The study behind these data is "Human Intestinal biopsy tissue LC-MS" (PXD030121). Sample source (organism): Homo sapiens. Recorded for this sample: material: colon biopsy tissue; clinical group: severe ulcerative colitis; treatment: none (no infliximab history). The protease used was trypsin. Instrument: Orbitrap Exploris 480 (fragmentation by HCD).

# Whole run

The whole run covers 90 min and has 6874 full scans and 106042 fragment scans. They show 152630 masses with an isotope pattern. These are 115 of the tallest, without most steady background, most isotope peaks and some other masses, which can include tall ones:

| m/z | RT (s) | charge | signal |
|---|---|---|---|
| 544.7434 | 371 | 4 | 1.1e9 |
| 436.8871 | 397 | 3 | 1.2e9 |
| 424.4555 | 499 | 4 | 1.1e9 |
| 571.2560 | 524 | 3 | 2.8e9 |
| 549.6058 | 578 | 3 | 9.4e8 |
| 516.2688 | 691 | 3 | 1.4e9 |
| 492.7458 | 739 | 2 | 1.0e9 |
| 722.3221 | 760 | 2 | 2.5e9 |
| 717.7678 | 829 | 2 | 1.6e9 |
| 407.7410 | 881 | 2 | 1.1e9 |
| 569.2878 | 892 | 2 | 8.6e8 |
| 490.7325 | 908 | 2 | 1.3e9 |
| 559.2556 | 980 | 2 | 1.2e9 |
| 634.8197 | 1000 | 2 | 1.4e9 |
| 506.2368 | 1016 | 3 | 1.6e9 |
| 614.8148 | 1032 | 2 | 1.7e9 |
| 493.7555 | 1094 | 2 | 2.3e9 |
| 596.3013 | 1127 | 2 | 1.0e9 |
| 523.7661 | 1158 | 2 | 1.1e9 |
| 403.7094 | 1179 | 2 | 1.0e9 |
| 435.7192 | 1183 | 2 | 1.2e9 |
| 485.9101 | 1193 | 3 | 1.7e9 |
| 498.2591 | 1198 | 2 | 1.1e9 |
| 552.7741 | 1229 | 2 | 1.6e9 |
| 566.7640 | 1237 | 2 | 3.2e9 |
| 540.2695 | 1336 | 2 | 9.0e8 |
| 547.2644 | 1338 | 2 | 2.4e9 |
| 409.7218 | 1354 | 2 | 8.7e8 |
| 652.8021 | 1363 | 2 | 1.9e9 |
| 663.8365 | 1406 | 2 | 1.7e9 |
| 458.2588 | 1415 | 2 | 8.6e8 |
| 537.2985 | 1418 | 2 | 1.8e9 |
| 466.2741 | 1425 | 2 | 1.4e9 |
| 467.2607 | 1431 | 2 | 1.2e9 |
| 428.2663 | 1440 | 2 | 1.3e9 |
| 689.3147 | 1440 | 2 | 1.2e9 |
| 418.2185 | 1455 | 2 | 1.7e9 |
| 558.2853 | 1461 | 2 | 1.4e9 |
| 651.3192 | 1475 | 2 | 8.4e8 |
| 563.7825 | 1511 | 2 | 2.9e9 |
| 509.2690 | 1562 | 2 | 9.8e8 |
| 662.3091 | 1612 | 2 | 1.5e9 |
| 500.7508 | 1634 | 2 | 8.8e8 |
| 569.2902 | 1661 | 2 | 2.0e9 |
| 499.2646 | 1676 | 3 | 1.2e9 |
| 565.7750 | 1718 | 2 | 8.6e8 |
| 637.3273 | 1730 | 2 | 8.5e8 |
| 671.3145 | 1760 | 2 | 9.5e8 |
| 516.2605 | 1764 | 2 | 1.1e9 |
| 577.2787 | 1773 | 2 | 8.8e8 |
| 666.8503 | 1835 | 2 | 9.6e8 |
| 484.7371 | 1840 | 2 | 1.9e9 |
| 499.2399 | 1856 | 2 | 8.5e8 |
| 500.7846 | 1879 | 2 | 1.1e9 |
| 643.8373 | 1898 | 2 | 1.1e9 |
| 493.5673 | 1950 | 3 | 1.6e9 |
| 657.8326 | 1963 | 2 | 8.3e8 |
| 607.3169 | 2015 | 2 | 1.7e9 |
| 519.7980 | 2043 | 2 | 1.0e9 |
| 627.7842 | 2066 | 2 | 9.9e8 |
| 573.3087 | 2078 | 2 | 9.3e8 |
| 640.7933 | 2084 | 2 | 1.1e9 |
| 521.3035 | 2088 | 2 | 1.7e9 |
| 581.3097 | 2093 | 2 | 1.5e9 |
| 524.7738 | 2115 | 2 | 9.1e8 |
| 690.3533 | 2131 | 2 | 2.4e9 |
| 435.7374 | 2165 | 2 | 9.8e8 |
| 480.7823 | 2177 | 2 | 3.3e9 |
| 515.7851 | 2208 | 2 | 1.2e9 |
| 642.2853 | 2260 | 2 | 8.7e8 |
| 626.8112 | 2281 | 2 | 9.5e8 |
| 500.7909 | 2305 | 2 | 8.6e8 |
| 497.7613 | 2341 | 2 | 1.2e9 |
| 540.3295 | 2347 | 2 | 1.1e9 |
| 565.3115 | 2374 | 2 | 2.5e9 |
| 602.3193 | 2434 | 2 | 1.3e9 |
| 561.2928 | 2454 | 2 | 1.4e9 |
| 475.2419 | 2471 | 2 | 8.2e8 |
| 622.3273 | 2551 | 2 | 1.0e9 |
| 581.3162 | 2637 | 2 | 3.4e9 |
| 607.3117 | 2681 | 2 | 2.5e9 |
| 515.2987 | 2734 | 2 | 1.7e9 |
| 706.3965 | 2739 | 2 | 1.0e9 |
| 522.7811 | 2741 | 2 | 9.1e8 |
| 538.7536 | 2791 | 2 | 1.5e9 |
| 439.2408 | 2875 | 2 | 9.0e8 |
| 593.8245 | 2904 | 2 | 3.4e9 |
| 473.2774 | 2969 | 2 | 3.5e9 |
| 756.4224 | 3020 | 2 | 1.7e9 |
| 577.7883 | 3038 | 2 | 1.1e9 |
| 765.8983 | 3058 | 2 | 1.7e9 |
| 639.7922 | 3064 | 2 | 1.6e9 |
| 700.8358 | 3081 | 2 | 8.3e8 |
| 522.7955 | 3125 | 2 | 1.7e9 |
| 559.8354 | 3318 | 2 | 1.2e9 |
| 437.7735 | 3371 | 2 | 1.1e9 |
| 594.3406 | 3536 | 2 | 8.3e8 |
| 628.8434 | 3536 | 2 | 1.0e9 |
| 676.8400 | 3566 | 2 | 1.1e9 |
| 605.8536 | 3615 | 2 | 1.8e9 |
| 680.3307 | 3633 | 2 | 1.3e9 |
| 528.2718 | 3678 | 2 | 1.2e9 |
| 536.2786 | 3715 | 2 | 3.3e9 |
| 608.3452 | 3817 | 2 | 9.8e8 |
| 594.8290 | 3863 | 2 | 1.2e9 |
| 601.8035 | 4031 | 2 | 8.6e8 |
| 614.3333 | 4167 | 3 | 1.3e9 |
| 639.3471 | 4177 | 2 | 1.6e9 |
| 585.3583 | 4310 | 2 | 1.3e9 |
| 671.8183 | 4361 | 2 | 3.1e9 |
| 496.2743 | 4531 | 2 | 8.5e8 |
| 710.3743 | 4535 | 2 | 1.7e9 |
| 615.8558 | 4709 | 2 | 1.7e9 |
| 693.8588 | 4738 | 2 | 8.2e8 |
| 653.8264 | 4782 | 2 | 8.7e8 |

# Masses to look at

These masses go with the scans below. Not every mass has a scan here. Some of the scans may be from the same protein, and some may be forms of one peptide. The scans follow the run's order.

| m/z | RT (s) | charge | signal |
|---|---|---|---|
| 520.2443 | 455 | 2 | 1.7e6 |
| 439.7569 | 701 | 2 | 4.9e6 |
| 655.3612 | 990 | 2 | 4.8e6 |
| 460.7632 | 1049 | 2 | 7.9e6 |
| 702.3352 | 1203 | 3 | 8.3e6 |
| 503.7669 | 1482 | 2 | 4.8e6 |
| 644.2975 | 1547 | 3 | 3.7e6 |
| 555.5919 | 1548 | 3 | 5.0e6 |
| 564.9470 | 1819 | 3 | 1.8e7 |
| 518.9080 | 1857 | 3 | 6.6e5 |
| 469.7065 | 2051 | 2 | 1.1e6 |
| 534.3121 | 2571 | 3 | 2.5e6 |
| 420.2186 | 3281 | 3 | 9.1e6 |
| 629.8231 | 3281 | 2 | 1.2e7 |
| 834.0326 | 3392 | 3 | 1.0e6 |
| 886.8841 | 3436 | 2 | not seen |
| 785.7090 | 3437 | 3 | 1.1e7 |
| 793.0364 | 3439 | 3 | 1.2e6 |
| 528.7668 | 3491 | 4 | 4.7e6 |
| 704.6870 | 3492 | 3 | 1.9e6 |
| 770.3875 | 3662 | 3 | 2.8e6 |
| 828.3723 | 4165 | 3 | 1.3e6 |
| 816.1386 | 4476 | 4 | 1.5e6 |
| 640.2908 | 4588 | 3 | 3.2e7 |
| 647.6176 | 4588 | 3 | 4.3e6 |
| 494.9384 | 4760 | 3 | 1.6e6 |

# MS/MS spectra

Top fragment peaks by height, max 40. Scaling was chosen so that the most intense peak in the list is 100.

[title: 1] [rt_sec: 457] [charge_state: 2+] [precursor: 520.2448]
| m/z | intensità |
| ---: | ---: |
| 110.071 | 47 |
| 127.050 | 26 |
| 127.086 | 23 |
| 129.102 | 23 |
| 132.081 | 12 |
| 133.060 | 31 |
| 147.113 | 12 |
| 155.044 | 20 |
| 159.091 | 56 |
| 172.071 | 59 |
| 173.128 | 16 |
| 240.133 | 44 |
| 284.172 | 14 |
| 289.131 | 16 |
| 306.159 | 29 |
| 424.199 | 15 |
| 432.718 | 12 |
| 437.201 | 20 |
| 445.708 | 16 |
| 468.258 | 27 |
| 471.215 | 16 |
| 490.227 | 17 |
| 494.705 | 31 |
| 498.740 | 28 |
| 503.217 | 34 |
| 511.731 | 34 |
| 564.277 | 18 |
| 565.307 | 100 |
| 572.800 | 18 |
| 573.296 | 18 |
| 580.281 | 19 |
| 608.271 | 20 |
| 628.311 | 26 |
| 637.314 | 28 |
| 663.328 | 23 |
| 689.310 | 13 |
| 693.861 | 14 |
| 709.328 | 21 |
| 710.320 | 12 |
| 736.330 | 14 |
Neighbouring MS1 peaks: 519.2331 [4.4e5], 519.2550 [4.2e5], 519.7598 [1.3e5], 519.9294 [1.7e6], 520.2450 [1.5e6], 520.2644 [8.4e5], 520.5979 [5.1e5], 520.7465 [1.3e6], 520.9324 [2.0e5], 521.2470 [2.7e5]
Peptide: WFHHQK(carb)N 0.55
Source protein: Inorganic pyrophosphatase (PPA1, Q15181), if the peptide is right
Matched peaks: 159.091 -> imm(W), 110.071 -> imm(H), 511.731 -> precursor-NH3^2+, 133.060 -> y1, 306.159 -> a2, 608.271 -> b4, 580.281 -> a4, 445.708 -> b6-NH3^2+, 471.215 -> b3, 736.330 -> b5, 689.310 -> y5-NH3

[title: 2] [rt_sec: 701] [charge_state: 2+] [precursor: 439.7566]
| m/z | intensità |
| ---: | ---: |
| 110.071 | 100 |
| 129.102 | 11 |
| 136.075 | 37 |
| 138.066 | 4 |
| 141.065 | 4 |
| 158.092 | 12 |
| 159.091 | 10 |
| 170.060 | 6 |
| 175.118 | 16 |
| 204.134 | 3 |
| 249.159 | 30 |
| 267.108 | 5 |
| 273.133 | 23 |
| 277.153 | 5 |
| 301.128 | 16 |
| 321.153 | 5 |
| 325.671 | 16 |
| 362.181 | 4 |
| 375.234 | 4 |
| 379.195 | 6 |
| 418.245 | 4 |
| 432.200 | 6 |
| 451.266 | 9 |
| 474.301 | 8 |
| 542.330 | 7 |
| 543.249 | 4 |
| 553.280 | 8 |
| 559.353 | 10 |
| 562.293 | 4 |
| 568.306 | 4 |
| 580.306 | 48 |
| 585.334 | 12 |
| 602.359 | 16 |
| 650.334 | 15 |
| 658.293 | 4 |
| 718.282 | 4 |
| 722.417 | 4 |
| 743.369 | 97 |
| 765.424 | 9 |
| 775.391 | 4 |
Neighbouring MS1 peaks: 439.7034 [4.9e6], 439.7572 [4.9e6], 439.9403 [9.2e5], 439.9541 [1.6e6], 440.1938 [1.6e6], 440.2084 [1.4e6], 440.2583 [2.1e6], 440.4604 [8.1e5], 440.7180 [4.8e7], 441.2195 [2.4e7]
Peptide: LYQVK(carb)GK 0.75
Source protein: Macrophage-capping protein (CAPG, P40121), if the peptide is right
Matched peaks: 136.075 -> imm(Y), 249.159 -> a2, 602.359 -> y5, 585.334 -> y5-NH3, 129.102 -> y1-H2O, 765.424 -> y6, 474.301 -> y4, 277.153 -> b2, 375.234 -> y3, 562.293 -> internal YQVK(carb), 204.134 -> y2

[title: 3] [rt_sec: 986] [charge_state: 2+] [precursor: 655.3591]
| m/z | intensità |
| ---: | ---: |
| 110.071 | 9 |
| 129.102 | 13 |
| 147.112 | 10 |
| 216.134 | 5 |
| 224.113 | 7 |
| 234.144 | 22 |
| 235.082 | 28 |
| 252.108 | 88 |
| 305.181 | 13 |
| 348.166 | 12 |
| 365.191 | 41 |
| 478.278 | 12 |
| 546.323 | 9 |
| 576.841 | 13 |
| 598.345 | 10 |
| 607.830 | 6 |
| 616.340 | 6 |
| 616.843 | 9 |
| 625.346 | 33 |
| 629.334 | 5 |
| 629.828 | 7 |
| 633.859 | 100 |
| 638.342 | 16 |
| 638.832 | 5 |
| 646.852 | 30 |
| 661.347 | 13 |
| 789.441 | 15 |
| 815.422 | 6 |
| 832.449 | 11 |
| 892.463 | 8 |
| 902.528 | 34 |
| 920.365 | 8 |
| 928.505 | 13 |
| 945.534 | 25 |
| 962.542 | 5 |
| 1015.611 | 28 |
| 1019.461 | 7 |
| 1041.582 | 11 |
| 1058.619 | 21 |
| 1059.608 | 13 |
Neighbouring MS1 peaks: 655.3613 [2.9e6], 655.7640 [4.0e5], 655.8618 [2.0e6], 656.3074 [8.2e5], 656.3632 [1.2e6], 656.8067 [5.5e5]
Peptide: NHIIK(carb)DQLASK 0.90
Source protein: Transforming growth factor-beta-induced protein ig-h3 (TGFBI, Q15582)
Matched peaks: 252.108 -> b2, 365.191 -> b3, 646.852 -> precursor-NH3^2+, 235.082 -> b2-NH3, 945.534 -> y8, 234.144 -> y2, 1058.619 -> y9, 928.505 -> y8-NH3, 661.347 -> y6, 129.102 -> y1-H2O, 305.181 -> y3, 348.166 -> b3-NH3, 478.278 -> b4, 1041.582 -> y9-NH3, 832.449 -> y7, 147.112 -> y1, 598.345 -> y10^2+, 110.071 -> imm(H), 546.323 -> y5, 892.463 -> b7, 224.113 -> a2, 815.422 -> y7-NH3, 216.134 -> y2-H2O

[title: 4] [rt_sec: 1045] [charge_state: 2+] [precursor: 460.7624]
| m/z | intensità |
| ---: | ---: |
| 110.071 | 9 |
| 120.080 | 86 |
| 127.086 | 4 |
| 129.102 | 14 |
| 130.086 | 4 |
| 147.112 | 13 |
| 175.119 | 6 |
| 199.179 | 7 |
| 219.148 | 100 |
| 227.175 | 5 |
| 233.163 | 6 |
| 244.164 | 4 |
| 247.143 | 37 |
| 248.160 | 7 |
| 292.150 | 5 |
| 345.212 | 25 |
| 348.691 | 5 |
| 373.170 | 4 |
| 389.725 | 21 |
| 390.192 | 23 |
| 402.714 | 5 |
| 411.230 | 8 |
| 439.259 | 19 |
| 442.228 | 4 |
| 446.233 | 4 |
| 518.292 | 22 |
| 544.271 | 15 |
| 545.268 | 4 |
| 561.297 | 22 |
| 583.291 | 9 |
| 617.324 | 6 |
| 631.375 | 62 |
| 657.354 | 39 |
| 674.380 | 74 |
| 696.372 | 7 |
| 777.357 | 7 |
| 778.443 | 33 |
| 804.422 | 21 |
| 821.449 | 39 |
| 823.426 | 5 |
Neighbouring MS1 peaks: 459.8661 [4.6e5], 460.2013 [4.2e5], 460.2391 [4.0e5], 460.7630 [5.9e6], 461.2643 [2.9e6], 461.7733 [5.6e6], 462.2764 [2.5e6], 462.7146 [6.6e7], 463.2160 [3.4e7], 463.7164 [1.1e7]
Peptide: VFLK(carb)NEK 0.90
Source protein: Inorganic pyrophosphatase (PPA1, Q15181)
Matched peaks: 219.148 -> a2, 120.080 -> imm(F), 674.380 -> y5, 657.354 -> y5-NH3, 821.449 -> y6, 247.143 -> b2, 561.297 -> y4, 804.422 -> y6-NH3, 544.271 -> y4-NH3, 129.102 -> y1-H2O, 147.112 -> y1, 411.230 -> y6^2+, 402.714 -> y6-NH3^2+, 130.086 -> y1-NH3, 373.170 -> y3-NH3

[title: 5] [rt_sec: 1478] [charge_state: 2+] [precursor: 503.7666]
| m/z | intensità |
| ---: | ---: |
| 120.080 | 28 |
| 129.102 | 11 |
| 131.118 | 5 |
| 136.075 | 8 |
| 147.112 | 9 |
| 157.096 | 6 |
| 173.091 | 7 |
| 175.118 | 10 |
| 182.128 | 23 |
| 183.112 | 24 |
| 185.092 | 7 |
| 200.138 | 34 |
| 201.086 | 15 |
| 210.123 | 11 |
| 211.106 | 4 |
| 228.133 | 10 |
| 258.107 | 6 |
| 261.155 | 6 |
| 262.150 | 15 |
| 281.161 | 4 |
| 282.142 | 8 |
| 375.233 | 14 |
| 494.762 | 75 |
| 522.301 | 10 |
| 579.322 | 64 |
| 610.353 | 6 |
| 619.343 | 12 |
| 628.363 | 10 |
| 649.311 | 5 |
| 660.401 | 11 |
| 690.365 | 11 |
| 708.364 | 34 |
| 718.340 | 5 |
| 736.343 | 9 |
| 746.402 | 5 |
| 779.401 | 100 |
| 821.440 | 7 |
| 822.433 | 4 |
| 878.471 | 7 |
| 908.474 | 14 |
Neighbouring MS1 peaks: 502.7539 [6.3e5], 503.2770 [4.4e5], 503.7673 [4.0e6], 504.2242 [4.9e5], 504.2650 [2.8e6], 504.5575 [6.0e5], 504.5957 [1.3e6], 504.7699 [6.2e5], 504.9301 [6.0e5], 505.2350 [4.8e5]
Peptide: QVAEGFISR 0.99
Source protein: Macrophage-capping protein (CAPG, P40121)
Matched peaks: 779.401 -> y7, 494.762 -> precursor-H2O^2+, 579.322 -> y5, 708.364 -> y6, 200.138 -> a2, 120.080 -> imm(F), 201.086 -> internal AE, 262.150 -> y2, 375.233 -> y3, 210.123 -> b2-H2O, 522.301 -> y4, 175.118 -> y1, 228.133 -> b2, 282.142 -> b3-NH3, 878.471 -> y8, 173.091 -> internal AE-CO, 258.107 -> internal AEG, 211.106 -> b2-NH3, 281.161 -> b3-H2O

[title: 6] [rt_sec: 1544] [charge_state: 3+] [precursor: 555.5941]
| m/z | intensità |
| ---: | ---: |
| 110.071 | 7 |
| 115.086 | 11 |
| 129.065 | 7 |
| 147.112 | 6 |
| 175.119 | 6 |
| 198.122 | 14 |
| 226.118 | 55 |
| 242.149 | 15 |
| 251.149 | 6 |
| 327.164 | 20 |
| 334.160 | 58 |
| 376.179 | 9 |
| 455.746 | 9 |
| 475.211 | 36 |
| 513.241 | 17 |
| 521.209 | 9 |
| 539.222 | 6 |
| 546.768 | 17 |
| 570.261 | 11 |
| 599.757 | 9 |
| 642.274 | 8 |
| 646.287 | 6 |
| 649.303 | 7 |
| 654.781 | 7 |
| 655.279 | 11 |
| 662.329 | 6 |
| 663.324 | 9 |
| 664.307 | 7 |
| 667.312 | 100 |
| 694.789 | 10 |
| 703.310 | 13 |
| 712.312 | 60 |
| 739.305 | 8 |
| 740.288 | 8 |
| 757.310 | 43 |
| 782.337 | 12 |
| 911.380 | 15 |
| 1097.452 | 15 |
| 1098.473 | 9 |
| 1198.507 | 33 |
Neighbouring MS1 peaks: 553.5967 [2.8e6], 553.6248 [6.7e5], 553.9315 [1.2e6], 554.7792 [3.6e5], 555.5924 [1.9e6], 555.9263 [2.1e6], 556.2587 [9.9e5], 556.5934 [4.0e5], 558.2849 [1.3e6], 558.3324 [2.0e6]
Peptide: GAIPQTWEDPGHNDK 0.99
Source protein: Inorganic pyrophosphatase (PPA1, Q15181)
Matched peaks: 667.312 -> y6, 712.312 -> y12^2+, 334.160 -> y6^2+, 226.118 -> internal PQ, 757.310 -> internal PQTWED, 475.211 -> y12^3+, 1198.507 -> y10, 327.164 -> internal PQT, 513.241 -> y4, 242.149 -> b3, 1097.452 -> y9, 911.380 -> y8, 198.122 -> internal PQ-CO, 703.310 -> y12-H2O^2+, 782.337 -> y7, 655.279 -> y11-NH3^2+, 570.261 -> y5, 599.757 -> y10^2+, 376.179 -> y3, 521.209 -> internal PGHND, 654.781 -> y11-H2O^2+, 110.071 -> imm(H), 129.065 -> b2, 649.303 -> y6-H2O, 147.112 -> y1

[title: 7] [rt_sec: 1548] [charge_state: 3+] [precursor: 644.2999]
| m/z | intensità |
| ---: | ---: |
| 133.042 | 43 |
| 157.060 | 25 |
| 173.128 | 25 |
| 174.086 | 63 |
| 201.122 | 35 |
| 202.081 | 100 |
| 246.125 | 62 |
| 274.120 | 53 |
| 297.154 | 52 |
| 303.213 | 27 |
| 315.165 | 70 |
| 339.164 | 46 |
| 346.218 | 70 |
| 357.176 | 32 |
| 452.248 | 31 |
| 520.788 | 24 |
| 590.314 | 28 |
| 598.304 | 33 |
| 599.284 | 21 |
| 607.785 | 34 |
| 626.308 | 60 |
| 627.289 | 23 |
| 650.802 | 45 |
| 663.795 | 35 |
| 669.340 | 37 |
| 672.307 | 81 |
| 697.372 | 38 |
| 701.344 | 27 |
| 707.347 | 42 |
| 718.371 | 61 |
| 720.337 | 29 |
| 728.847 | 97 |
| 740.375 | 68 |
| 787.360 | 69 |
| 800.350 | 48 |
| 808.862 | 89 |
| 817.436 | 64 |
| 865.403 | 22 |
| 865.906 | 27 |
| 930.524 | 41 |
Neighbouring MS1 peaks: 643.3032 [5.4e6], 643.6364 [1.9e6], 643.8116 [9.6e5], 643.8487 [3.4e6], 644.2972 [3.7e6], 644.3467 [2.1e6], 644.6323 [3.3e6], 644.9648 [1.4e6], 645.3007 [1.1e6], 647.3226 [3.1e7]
Peptide: NSLC(cam)IENSC(cam)IAAHDK(carb)R 0.85
Source protein: Transforming growth factor-beta-induced protein ig-h3 (TGFBI, Q15582)
Matched peaks: 202.081 -> b2, 728.847 -> y12^2+, 808.862 -> y13^2+, 672.307 -> y11^2+, 315.165 -> b3, 346.218 -> y2, 740.375 -> y6, 174.086 -> a2, 246.125 -> internal LC(cam)-CO, 274.120 -> internal LC(cam), 297.154 -> b3-H2O, 800.350 -> y13-NH3^2+, 339.164 -> internal IEN-H2O, 133.042 -> imm(C(cam)), 669.340 -> y5, 201.122 -> internal SL, 663.795 -> y11-NH3^2+, 607.785 -> y10^2+, 598.304 -> y4, 357.176 -> internal IEN, 720.337 -> y12-NH3^2+, 865.906 -> y14^2+ M+1, 173.128 -> internal SL-CO, 865.403 -> y14^2+

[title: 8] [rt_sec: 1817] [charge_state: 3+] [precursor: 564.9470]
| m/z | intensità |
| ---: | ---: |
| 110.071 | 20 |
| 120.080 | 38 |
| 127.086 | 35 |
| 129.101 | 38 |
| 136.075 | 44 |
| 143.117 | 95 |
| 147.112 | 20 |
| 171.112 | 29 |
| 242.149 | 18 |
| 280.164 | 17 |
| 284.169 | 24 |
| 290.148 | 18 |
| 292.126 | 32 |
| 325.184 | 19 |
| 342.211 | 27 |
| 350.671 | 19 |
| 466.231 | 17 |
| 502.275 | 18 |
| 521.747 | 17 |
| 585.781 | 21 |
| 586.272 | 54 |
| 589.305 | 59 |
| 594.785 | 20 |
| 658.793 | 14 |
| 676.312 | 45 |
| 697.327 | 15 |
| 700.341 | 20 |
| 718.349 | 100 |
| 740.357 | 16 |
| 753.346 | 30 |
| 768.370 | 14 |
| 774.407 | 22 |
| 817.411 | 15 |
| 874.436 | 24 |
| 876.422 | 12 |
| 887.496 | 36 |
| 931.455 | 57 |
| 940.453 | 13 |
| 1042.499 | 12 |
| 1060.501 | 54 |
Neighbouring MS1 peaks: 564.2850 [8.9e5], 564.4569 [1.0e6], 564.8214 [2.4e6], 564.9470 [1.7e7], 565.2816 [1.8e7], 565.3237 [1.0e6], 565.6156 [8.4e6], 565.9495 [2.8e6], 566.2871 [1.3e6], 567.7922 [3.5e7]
Peptide: GLK(carb)YQEGGVESAFHK 0.80; or (carb)-GLKYQEGGVESAFHK 0.10
Source protein: Macrophage-capping protein (CAPG, P40121)
Matched peaks (best match): 718.349 -> y6, 143.117 -> a2, 589.305 -> y5, 931.455 -> y9, 1060.501 -> y10, 586.272 -> y11-NH3^2+, 676.312 -> y12^2+, 136.075 -> imm(Y), 120.080 -> imm(F), 129.101 -> y1-H2O, 292.126 -> internal YQ, 753.346 -> y13-NH3^2+, 171.112 -> b2, 342.211 -> b3, 874.436 -> y8, 284.169 -> y2, 585.781 -> y11-H2O^2+, 147.112 -> y1, 594.785 -> y11^2+, 700.341 -> y6-H2O, 110.071 -> imm(H), 350.671 -> y6-H2O^2+, 325.184 -> b3-NH3, 502.275 -> y4, 521.747 -> y10-H2O^2+, 466.231 -> y9^2+, 817.411 -> y7, 1042.499 -> y10-H2O, 876.422 -> b8

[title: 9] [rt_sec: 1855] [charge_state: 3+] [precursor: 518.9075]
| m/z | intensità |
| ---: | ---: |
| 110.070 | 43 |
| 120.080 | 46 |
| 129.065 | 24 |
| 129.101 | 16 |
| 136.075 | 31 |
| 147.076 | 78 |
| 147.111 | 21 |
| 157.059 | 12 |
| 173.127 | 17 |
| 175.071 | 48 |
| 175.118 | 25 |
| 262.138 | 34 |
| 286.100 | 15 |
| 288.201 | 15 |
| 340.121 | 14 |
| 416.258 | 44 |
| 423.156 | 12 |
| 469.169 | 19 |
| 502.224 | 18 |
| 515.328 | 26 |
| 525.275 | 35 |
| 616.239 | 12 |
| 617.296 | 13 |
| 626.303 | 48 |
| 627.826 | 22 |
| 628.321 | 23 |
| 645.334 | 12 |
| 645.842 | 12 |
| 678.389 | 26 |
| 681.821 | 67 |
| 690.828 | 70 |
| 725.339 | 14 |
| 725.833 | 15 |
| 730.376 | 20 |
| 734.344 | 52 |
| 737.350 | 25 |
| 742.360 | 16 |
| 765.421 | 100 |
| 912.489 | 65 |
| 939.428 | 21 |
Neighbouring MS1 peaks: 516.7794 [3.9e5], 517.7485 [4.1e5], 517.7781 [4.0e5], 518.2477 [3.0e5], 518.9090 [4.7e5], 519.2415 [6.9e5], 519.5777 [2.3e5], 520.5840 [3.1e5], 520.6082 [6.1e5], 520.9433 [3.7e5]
Peptide: SSESDHFSYVQLR 0.99
Source protein: Calmin (CLMN, Q96JQ2)
Matched peaks: 765.421 -> y6, 147.076 -> a2, 690.828 -> y11^2+, 681.821 -> y11-H2O^2+, 912.489 -> y7, 734.344 -> y12^2+, 175.071 -> b2, 626.303 -> y10^2+, 120.080 -> imm(F), 416.258 -> y3, 110.070 -> imm(H), 525.275 -> y8^2+, 136.075 -> imm(Y), 678.389 -> y5, 515.328 -> y4, 175.118 -> y1, 288.201 -> y2, 725.833 -> y12-NH3^2+, 286.100 -> b3-H2O, 340.121 -> internal SDH, 725.339 -> y12-H2O^2+, 617.296 -> y10-H2O^2+, 157.059 -> b2-H2O

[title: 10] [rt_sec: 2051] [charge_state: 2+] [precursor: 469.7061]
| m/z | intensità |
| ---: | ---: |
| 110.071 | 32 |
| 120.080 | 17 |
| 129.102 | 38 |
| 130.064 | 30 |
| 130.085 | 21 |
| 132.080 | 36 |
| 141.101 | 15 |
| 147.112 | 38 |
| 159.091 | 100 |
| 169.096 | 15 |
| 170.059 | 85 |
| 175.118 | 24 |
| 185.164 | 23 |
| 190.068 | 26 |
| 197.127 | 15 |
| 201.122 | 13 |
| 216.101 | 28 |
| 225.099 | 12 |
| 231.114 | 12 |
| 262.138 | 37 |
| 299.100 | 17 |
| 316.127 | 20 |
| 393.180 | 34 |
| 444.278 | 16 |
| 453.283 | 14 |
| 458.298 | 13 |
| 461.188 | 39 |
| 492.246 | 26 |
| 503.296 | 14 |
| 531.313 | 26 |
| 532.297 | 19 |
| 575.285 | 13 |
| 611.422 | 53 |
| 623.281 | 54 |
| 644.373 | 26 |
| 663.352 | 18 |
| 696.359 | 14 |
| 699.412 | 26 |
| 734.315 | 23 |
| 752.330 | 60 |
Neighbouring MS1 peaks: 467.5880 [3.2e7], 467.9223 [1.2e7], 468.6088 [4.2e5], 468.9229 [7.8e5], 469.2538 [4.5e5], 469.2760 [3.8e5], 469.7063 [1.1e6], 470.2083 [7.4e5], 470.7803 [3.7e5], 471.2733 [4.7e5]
Peptide: WEMVMDK 0.99
Source protein: StAR-related lipid transfer protein 7, mitochondrial (STARD7, Q9NQZ5)
Matched peaks: 159.091 -> imm(W), 752.330 -> y6, 623.281 -> y5, 461.188 -> precursor-NH3^2+, 129.102 -> y1-H2O, 147.112 -> y1, 262.138 -> y2, 393.180 -> y3, 492.246 -> y4, 734.315 -> y6-H2O, 130.085 -> y1-NH3, 316.127 -> b2

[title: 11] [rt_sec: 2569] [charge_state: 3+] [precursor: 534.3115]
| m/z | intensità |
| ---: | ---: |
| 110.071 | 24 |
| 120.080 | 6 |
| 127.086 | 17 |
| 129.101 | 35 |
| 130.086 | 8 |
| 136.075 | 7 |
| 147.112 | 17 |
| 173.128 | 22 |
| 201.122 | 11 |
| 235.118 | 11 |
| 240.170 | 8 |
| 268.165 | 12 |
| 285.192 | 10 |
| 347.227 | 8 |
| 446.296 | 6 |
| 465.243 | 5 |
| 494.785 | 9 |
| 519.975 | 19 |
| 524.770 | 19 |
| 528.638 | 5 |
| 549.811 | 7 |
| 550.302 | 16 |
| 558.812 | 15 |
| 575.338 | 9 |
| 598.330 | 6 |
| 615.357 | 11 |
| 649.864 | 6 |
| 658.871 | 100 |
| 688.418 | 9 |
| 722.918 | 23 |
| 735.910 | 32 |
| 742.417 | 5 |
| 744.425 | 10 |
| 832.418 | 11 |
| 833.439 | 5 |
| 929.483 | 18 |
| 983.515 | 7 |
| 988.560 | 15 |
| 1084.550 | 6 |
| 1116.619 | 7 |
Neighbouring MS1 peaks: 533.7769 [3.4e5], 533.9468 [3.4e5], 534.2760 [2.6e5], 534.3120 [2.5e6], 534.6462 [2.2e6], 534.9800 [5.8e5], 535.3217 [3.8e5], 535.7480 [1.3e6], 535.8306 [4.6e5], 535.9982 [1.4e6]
Peptide: LK(carb)SLQGDKLEVSLK 0.90
Source protein: Transforming growth factor-beta-induced protein ig-h3 (TGFBI, Q15582)
Matched peaks: 658.871 -> y12^2+, 129.101 -> y1-H2O, 735.910 -> y13-NH3^2+, 173.128 -> internal SL-CO, 147.112 -> y1, 550.302 -> y10-NH3^2+, 988.560 -> y9, 558.812 -> y10^2+, 268.165 -> b2-NH3, 615.357 -> y11^2+, 201.122 -> internal SL, 744.425 -> y13^2+, 285.192 -> b2, 575.338 -> y5, 688.418 -> y6, 494.785 -> y9^2+, 347.227 -> y3, 130.086 -> y1-NH3, 1116.619 -> y10, 549.811 -> y10-H2O^2+, 649.864 -> y12-H2O^2+, 446.296 -> y4, 528.638 -> precursor-NH3^3+

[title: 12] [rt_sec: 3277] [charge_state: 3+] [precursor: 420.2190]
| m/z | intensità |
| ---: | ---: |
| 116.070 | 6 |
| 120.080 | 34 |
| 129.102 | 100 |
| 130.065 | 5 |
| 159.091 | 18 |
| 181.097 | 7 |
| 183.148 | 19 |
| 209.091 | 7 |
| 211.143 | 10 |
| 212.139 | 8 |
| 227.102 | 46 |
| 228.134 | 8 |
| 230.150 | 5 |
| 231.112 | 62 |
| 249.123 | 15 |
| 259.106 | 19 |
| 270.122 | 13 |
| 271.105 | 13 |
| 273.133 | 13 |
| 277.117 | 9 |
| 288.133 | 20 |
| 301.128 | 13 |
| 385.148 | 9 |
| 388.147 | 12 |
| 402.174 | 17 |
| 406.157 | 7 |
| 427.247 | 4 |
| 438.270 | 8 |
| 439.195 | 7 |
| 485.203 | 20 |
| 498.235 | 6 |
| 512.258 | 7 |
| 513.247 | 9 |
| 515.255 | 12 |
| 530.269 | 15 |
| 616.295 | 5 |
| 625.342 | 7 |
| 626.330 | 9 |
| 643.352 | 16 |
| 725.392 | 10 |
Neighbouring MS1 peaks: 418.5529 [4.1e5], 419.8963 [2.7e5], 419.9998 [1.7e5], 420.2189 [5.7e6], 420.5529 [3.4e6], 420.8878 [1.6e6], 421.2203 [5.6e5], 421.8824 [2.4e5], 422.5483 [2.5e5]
Peptide: EFEPLPNWVK 0.90
Source protein: Putative endoplasmin-like protein (HSP90B2P, Q58FF3)
Matched peaks: 129.102 -> y1-H2O, 120.080 -> imm(F), 485.203 -> b4-H2O, 259.106 -> b2-H2O, 159.091 -> imm(W), 643.352 -> y5, 249.123 -> a2, 388.147 -> b3-H2O, 277.117 -> b2, 626.330 -> y5-NH3, 406.157 -> b3, 616.295 -> b5, 427.247 -> y7^2+

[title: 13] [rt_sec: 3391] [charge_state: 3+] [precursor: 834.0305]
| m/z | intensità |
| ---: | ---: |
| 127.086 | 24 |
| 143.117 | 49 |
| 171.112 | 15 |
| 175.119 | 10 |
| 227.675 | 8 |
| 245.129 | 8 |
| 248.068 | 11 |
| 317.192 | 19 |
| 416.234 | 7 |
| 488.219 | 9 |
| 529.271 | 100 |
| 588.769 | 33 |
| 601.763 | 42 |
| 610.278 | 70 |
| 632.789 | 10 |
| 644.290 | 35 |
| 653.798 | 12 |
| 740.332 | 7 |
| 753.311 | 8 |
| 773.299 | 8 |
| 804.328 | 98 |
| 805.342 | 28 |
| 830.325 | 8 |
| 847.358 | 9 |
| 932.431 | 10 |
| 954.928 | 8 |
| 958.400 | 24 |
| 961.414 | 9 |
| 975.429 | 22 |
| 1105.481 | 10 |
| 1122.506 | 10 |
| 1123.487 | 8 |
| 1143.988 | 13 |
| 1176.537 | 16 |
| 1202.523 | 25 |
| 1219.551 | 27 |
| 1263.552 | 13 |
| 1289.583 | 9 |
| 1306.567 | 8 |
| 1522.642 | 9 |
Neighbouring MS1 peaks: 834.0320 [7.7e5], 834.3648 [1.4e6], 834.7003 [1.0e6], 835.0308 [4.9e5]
Peptide: GISC(cam)MNTTLSESPFK(carb)C(cam)DPDAAR 0.90
Source protein: Inorganic pyrophosphatase (PPA1, Q15181)
Matched peaks: 529.271 -> y5, 804.328 -> y7, 610.278 -> y10^2+, 143.117 -> a2, 601.763 -> y10-NH3^2+, 1219.551 -> y10, 1202.523 -> y10-NH3, 958.400 -> y8-NH3, 975.429 -> y8, 317.192 -> y3, 171.112 -> b2, 653.798 -> y11^2+, 248.068 -> internal SC(cam), 175.119 -> y1, 1105.481 -> y9-NH3, 1122.506 -> y9, 961.414 -> b9-NH3, 488.219 -> y8^2+, 1522.642 -> y13, 1306.567 -> y11, 245.129 -> internal PF, 753.311 -> y13-NH3^2+

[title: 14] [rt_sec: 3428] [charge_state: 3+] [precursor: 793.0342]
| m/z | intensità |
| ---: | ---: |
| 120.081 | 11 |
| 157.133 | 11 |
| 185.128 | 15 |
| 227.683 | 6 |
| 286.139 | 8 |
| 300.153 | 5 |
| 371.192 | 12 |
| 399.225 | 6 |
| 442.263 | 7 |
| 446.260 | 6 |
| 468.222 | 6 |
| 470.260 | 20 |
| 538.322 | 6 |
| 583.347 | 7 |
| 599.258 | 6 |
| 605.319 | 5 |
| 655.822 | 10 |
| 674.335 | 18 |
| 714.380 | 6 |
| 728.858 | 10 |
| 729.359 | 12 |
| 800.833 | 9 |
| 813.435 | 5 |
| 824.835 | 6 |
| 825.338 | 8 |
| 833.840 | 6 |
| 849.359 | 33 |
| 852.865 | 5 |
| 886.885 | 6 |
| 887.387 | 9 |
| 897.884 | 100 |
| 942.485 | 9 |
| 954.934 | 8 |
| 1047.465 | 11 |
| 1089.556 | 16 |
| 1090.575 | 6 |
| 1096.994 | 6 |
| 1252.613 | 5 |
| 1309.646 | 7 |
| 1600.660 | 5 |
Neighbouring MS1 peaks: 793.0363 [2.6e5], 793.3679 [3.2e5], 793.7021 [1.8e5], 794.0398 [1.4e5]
Peptide: AIVDALPPPC(cam)ESAC(cam)TVPTDVDK, carrying a sodium ion in place of a proton (+21.982 Da) at an undetermined site 0.40
Source protein: Inorganic pyrophosphatase (PPA1, Q15181), if the peptide is right
Matched peaks: 897.884 -> y16^2+, 849.359 -> y15^2+, 470.260 -> b5, 185.128 -> b2, 157.133 -> a2, 1047.465 -> y19^2+, 800.833 -> y14^2+, 286.139 -> internal VDA, 583.347 -> b6, 442.263 -> a5, 1096.994 -> y20^2+, 399.225 -> b4, 1600.660 -> y14, 300.153 -> internal DAL

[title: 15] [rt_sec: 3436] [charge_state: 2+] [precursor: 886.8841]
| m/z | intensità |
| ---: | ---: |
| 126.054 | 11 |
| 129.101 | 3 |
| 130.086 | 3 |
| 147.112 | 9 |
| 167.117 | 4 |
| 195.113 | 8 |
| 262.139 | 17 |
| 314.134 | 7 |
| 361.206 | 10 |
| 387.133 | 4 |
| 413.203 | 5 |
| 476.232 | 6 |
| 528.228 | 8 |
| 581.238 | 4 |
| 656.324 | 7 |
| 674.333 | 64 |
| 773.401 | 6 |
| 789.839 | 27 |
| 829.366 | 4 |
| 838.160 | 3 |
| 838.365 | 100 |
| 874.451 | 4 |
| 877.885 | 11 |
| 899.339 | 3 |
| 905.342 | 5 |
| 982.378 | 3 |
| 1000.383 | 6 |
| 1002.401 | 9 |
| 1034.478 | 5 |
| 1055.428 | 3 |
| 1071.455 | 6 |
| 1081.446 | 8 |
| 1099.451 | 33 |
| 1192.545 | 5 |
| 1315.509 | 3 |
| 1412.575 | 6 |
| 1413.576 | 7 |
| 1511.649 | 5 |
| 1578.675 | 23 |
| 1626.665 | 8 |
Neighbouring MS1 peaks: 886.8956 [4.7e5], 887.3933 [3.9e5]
Peptide: PPPC(cam)ESAC(cam)TVPTDVDK 0.90
Source protein: Inorganic pyrophosphatase (PPA1, Q15181)
Matched peaks: 838.365 -> y15^2+, 674.333 -> y6, 1099.451 -> b10, 789.839 -> y14^2+, 1578.675 -> y14, 262.139 -> y2, 877.885 -> precursor-H2O^2+, 361.206 -> y3, 147.112 -> y1, 1626.665 -> b15, 1081.446 -> b10-H2O, 195.113 -> b2, 528.228 -> internal PTDVD, 1413.576 -> b13 M+1, 656.324 -> y6-H2O, 314.134 -> internal PTD, 773.401 -> y7, 1071.455 -> a10, 1000.383 -> b9, 1412.575 -> b13, 476.232 -> y4, 413.203 -> internal VPTD, 1192.545 -> y11, 1511.649 -> b14, 1034.478 -> y9, 829.366 -> y15-H2O^2+, 581.238 -> b5, 874.451 -> y8, 167.117 -> a2, 387.133 -> internal PC(cam)E, 129.101 -> y1-H2O, 899.339 -> b8, 130.086 -> y1-NH3, 982.378 -> b9-H2O

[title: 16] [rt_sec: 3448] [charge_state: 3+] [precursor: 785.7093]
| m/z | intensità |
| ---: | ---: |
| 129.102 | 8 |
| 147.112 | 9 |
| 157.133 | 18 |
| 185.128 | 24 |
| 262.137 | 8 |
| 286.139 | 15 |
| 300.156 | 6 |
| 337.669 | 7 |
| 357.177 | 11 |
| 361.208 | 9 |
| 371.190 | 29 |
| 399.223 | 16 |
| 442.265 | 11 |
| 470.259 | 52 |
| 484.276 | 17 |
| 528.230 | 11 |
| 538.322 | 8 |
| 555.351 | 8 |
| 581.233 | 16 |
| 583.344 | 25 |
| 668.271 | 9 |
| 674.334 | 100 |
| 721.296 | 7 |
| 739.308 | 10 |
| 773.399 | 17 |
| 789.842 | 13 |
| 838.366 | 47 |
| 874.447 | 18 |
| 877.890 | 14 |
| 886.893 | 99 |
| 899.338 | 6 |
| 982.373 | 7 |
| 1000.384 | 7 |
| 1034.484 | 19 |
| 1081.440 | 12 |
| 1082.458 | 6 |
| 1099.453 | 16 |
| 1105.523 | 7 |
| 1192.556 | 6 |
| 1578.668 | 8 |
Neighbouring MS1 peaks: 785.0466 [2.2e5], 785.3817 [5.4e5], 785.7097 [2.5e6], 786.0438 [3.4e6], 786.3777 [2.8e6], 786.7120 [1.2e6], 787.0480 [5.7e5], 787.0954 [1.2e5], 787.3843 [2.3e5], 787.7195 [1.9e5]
Against scan 15, this peptide measures about 582.35 Da heavier. Recurring here: scan 15's y6, y7, y8, y9, y11, y14, y14^2+ and y15^2+.
Peptide: AIVDALPPPC(cam)ESAC(cam)TVPTDVDK 0.99
Source protein: Inorganic pyrophosphatase (PPA1, Q15181)
Matched peaks: 674.334 -> y6, 886.893 -> y16^2+, 470.259 -> b5, 838.366 -> y15^2+, 583.344 -> b6, 185.128 -> b2, 1034.484 -> y9, 157.133 -> a2, 874.447 -> y8, 773.399 -> y7, 399.223 -> b4, 286.139 -> internal VDA, 877.890 -> y16-H2O^2+, 789.842 -> y14^2+, 442.265 -> a5, 528.230 -> internal PTDVD, 361.208 -> y3, 668.271 -> internal PPPC(cam)ES, 147.112 -> y1, 129.102 -> y1-H2O, 555.351 -> a6, 1578.668 -> y14, 262.137 -> y2, 337.669 -> y6^2+, 1105.523 -> y10, 300.156 -> internal DAL, 1192.556 -> y11

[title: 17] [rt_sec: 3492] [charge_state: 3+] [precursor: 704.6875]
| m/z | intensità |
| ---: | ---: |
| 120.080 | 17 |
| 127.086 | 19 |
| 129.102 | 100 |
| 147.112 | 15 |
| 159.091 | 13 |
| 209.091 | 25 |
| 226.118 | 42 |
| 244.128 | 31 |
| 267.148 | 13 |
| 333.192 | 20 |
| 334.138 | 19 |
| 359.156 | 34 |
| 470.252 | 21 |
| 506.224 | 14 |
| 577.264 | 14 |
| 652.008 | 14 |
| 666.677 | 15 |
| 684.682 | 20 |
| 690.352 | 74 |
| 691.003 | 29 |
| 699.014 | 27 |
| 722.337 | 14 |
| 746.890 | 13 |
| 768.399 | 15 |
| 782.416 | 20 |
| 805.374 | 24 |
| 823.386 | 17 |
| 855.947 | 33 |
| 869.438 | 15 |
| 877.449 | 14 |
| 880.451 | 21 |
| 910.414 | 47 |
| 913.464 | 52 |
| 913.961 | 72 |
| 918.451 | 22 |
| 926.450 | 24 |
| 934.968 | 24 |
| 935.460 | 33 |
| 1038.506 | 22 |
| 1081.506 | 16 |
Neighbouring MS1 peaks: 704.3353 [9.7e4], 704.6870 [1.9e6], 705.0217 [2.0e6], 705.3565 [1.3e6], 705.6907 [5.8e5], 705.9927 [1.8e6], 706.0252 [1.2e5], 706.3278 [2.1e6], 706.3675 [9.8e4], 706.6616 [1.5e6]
Peptide: DKDFAIDIIK(carb)STHDHWK 0.85
Source protein: Inorganic pyrophosphatase (PPA1, Q15181)
Matched peaks: 129.102 -> y1-H2O, 690.352 -> b6, 910.414 -> y7, 226.118 -> b2-H2O, 359.156 -> b3, 244.128 -> b2, 699.014 -> precursor-NH3^3+, 934.968 -> y15^2+, 805.374 -> b7, 926.450 -> y15-NH3^2+, 918.451 -> b8, 470.252 -> y3, 333.192 -> y2, 334.138 -> internal DFA, 823.386 -> y6, 120.080 -> imm(F), 1081.506 -> y8, 147.112 -> y1, 768.399 -> y12^2+, 877.449 -> y14^2+, 577.264 -> b5, 506.224 -> b4, 722.337 -> y5, 159.091 -> imm(W)

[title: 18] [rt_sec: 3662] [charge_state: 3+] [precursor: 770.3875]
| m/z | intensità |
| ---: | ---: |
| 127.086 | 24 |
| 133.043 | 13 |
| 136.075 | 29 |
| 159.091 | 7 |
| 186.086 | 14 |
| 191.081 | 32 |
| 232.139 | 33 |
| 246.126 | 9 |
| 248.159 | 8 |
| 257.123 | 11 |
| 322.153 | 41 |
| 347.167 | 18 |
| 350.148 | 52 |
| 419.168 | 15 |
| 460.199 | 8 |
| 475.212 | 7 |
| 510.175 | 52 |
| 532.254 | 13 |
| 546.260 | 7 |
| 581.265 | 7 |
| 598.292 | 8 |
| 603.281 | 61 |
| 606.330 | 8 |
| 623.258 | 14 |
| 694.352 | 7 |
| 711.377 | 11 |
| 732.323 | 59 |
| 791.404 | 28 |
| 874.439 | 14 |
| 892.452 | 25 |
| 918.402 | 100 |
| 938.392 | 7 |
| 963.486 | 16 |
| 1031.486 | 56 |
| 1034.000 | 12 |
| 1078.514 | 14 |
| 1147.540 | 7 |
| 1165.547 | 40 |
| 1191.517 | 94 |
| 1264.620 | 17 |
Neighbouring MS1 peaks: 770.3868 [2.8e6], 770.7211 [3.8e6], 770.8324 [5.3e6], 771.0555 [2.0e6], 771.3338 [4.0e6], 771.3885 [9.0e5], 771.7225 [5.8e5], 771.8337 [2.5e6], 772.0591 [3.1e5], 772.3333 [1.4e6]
Peptide: ANAQAAALYK(carb)VSDATGQMNLTK 0.90
Source protein: Macrophage-capping protein (CAPG, P40121)
Matched peaks: 1165.547 -> y11, 136.075 -> imm(Y), 791.404 -> y7, 892.452 -> y8, 1264.620 -> y12, 963.486 -> y9, 186.086 -> b2, 1078.514 -> y10, 874.439 -> b9, 711.377 -> b8, 257.123 -> b3, 248.159 -> y2, 606.330 -> y5, 598.292 -> b7, 1147.540 -> y11-H2O, 581.265 -> b7-NH3, 694.352 -> b8-NH3

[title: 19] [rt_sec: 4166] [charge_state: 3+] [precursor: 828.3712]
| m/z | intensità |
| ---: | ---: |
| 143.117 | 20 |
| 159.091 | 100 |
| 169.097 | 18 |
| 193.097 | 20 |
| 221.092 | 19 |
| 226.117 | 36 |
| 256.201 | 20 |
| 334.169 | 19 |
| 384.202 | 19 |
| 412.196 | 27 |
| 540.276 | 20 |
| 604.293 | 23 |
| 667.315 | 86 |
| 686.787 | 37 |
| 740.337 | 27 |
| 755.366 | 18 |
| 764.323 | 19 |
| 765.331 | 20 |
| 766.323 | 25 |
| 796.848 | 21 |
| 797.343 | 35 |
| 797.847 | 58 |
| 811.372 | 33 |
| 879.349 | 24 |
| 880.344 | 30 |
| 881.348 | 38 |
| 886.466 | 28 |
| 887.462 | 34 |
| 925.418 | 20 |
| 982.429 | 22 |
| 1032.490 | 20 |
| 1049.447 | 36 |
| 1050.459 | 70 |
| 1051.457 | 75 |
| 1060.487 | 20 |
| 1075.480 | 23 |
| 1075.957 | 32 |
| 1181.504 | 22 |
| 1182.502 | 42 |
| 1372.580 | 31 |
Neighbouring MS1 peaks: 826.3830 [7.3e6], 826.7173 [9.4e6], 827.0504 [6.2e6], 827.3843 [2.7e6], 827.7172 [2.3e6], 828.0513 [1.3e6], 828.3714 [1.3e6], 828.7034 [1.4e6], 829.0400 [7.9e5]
Peptide: GYIWNYGAIPQTWEDPGHNDK with a sodium ion in place of a proton (+21.982 Da) (unlocalised) 0.40
Source protein: Inorganic pyrophosphatase (PPA1, Q15181), if the peptide is right
Matched peaks: 159.091 -> imm(W), 667.315 -> y6, 982.429 -> y17^2+, 925.418 -> b8, 193.097 -> a2, 221.092 -> b2

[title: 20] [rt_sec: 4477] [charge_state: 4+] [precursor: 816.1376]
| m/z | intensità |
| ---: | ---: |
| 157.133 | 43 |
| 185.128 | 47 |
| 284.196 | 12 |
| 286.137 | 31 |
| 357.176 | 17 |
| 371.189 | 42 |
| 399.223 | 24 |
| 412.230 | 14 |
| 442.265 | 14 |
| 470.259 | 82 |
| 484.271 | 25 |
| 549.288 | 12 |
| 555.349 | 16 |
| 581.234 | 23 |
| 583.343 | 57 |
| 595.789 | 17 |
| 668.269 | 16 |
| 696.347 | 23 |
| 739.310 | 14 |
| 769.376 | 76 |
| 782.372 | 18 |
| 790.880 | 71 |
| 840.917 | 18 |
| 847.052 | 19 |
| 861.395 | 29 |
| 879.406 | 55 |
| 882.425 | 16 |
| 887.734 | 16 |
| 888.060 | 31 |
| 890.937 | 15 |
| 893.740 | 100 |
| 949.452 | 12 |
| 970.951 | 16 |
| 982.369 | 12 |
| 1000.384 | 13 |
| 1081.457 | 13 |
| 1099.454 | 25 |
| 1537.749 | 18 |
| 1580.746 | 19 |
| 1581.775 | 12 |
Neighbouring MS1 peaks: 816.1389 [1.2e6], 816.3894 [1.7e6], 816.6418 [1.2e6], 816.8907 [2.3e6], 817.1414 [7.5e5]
Peptide: AIVDALPPPC(cam)ESAC(cam)TVPTDVDK(carb)WFHHQK 0.30
Source protein: Inorganic pyrophosphatase (PPA1, Q15181), if the peptide is right
Matched peaks: 893.740 -> y22^3+, 470.259 -> b5, 790.880 -> y12^2+, 583.343 -> b6, 185.128 -> b2, 157.133 -> a2, 286.137 -> internal VDA, 861.395 -> y21^3+, 399.223 -> b4, 696.347 -> y5, 581.234 -> internal PPPC(cam)E, 1580.746 -> y12, 782.372 -> y12-NH3^2+, 555.349 -> a6, 970.951 -> y15^2+, 882.425 -> y6, 668.269 -> internal PPPC(cam)ES, 890.937 -> y14^2+, 442.265 -> a5, 412.230 -> y3, 549.288 -> y4, 284.196 -> b3

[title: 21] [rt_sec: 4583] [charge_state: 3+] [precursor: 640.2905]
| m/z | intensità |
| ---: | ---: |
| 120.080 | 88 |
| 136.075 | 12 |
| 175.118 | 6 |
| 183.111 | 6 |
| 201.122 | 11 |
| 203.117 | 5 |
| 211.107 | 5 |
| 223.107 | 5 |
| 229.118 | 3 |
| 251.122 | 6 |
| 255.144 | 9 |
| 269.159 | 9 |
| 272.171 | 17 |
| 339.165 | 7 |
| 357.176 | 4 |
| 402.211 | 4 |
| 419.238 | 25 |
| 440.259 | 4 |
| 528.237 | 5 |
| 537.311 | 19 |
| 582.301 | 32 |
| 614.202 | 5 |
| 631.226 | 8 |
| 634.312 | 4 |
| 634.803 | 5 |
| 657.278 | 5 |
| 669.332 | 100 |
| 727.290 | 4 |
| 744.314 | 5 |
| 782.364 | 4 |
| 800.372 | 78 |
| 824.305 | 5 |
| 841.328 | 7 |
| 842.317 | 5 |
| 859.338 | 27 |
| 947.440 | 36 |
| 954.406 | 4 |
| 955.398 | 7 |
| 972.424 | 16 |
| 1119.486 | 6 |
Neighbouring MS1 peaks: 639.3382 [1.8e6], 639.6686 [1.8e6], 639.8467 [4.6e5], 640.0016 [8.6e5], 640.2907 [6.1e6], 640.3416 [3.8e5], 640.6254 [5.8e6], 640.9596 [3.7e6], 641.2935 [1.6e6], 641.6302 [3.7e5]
Peptide: EVQGNESDLFMSYFPR 0.99
Source protein: Macrophage-capping protein (CAPG, P40121)
Matched peaks: 669.332 -> y5, 120.080 -> imm(F), 800.372 -> y6, 947.440 -> y7, 582.301 -> y4, 859.338 -> b8, 419.238 -> y3, 272.171 -> y2, 972.424 -> b9, 136.075 -> imm(Y), 201.122 -> a2, 255.144 -> y2-NH3, 339.165 -> b3-H2O, 841.328 -> b8-H2O, 955.398 -> b9-NH3, 1119.486 -> b10, 175.118 -> y1, 657.278 -> b6, 211.107 -> b2-H2O, 744.314 -> b7, 528.237 -> b5, 842.317 -> b8-NH3, 727.290 -> b7-NH3, 954.406 -> b9-H2O, 357.176 -> b3, 782.364 -> y6-H2O, 402.211 -> y3-NH3, 229.118 -> b2

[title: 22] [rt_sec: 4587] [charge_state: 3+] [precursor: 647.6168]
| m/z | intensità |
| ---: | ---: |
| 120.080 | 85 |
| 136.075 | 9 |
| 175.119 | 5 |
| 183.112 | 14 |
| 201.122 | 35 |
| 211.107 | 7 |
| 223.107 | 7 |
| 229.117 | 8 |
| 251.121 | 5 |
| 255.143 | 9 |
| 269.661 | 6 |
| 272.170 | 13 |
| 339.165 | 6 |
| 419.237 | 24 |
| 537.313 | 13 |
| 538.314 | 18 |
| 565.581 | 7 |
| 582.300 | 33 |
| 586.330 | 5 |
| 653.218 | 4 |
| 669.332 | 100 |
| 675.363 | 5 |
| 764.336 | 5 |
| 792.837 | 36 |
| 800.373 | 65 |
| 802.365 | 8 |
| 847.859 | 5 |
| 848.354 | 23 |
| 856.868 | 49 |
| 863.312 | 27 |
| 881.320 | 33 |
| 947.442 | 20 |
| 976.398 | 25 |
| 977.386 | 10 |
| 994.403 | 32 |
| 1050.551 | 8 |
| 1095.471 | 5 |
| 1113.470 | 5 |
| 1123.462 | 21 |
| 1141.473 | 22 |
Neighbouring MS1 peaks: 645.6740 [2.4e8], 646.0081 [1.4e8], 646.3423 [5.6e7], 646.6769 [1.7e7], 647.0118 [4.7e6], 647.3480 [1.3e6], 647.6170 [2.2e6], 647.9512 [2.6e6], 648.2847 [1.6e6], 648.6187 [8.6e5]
Compared with scan 21, this peptide measures about 21.98 Da heavier. The peaks in common include that scan's b2, y1, y2, y3, y4, y5, y6 and y7. Shifted by that mass: scan 21's b8 to 881.320, b9 to 994.403, b10 to 1141.473.
Peptide: EVQGNESDLFMSYFPR, carrying a sodium ion in place of a proton (+21.982 Da) at an undetermined site 0.90
Source protein: Macrophage-capping protein (CAPG, P40121)
Matched peaks: 669.332 -> y5, 120.080 -> imm(F), 800.373 -> y6, 856.868 -> y14^2+, 792.837 -> y13^2+, 201.122 -> a2, 881.320 -> b8, 582.300 -> y4, 994.403 -> b9, 863.312 -> b8-H2O, 976.398 -> b9-H2O, 419.237 -> y3, 848.354 -> y14-NH3^2+, 1141.473 -> b10, 1123.462 -> b10-H2O, 947.442 -> y7, 272.170 -> y2, 977.386 -> b9-NH3, 136.075 -> imm(Y), 255.143 -> y2-NH3, 229.117 -> b2, 211.107 -> b2-H2O, 339.165 -> b3-H2O, 847.859 -> y14-H2O^2+, 175.119 -> y1, 1113.470 -> a10

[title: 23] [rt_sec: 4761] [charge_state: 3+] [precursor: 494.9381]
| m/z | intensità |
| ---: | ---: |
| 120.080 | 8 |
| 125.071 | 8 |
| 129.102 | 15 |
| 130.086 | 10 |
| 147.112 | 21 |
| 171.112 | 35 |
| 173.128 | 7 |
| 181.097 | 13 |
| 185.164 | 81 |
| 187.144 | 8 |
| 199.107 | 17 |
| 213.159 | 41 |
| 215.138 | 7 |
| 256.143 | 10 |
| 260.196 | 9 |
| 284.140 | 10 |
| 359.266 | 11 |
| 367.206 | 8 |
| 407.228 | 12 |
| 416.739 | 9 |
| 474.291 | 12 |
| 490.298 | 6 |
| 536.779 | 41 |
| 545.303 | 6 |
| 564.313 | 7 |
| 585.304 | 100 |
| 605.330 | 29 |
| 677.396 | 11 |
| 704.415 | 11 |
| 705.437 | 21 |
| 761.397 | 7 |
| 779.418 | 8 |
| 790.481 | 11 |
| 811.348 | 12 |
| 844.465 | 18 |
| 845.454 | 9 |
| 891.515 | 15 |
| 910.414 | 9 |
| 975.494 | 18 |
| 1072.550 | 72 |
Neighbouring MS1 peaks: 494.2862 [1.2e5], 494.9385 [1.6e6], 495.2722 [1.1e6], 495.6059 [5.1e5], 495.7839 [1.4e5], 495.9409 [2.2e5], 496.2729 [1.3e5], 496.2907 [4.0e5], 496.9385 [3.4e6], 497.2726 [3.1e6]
Peptide: VLTPPMGT(-h2o)VMDVLK 0.85
Source protein: Transforming growth factor-beta-induced protein ig-h3 (TGFBI, Q15582)
Matched peaks: 585.304 -> y11^2+, 185.164 -> a2, 1072.550 -> y10, 213.159 -> b2, 536.779 -> y10^2+, 171.112 -> internal TP-CO, 605.330 -> y5, 147.112 -> y1, 844.465 -> y8, 975.494 -> y9, 199.107 -> internal TP, 129.102 -> y1-H2O, 181.097 -> internal TP-H2O, 474.291 -> y4, 359.266 -> y3, 130.086 -> y1-NH3, 260.196 -> y2, 187.144 -> internal LT-CO, 215.138 -> internal LT, 761.397 -> b8-H2O, 490.298 -> b5-H2O

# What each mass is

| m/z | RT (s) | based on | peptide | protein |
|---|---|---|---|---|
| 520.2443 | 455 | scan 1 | WFHHQK(carb)N (uncertain) | PPA1, if the peptide is right |
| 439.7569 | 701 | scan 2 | LYQVK(carb)GK (uncertain) | CAPG, if the peptide is right |
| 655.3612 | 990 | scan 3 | NHIIK(carb)DQLASK | TGFBI |
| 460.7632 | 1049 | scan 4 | VFLK(carb)NEK | PPA1 |
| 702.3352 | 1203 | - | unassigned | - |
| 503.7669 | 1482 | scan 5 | QVAEGFISR | CAPG |
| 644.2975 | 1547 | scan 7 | NSLC(cam)IENSC(cam)IAAHDK(carb)R | TGFBI |
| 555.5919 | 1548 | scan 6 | GAIPQTWEDPGHNDK | PPA1 |
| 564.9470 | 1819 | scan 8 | GLK(carb)YQEGGVESAFHK (site uncertain) | CAPG |
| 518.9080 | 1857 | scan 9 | SSESDHFSYVQLR | CLMN |
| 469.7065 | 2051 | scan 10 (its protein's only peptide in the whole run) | WEMVMDK | STARD7 (rests on one peptide) |
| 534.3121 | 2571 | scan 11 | LK(carb)SLQGDKLEVSLK | TGFBI |
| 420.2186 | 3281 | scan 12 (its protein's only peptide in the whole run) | EFEPLPNWVK | HSP90B2P (rests on one peptide) |
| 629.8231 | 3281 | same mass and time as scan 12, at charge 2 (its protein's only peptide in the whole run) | EFEPLPNWVK | HSP90B2P (rests on one peptide) |
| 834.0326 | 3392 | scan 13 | GISC(cam)MNTTLSESPFK(carb)C(cam)DPDAAR | PPA1 |
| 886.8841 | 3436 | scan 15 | PPPC(cam)ESAC(cam)TVPTDVDK | PPA1 |
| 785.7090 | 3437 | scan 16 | AIVDALPPPC(cam)ESAC(cam)TVPTDVDK | PPA1 |
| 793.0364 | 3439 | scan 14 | AIVDALPPPC(cam)ESAC(cam)TVPTDVDK plus a sodium ion in place of a proton (+21.982 Da), site not determined (only a guess) | PPA1, if the peptide is right |
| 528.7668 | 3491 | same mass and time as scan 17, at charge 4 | DKDFAIDIIK(carb)STHDHWK | PPA1 |
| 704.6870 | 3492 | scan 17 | DKDFAIDIIK(carb)STHDHWK | PPA1 |
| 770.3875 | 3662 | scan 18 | ANAQAAALYK(carb)VSDATGQMNLTK | CAPG |
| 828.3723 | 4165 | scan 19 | GYIWNYGAIPQTWEDPGHNDK plus a sodium ion in place of a proton (+21.982 Da), site not determined (only a guess) | PPA1, if the peptide is right |
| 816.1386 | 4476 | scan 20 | AIVDALPPPC(cam)ESAC(cam)TVPTDVDK(carb)WFHHQK (only a guess) | PPA1, if the peptide is right |
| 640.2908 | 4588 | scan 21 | EVQGNESDLFMSYFPR | CAPG |
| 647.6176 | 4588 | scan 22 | EVQGNESDLFMSYFPR, carrying a sodium ion in place of a proton (+21.982 Da) at an undetermined site | CAPG |
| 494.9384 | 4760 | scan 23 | VLTPPMGT(-h2o)VMDVLK | TGFBI |

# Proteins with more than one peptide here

- Scans 3, 7, 11 and 23: 4 peptides of Transforming growth factor-beta-induced protein ig-h3 (TGFBI, Q15582). These scans cover residues 437-447, 470-485, 497-510 and 589-602 of its 683 residues.
- Scans 4, 6, 13, 15, 16 and 17: 6 peptides of Inorganic pyrophosphatase (PPA1, Q15181). These scans cover residues 19-25, 95-109, 212-228 and 239-282 of its 289 residues. Scans 1, 14, 19 and 20 may belong here too.
- Scans 5, 8, 18, 21 and 22: 4 peptides of Macrophage-capping protein (CAPG, P40121). These scans cover residues 97-127, 244-265 and 311-319 of its 348 residues. Scan 2 may belong here too.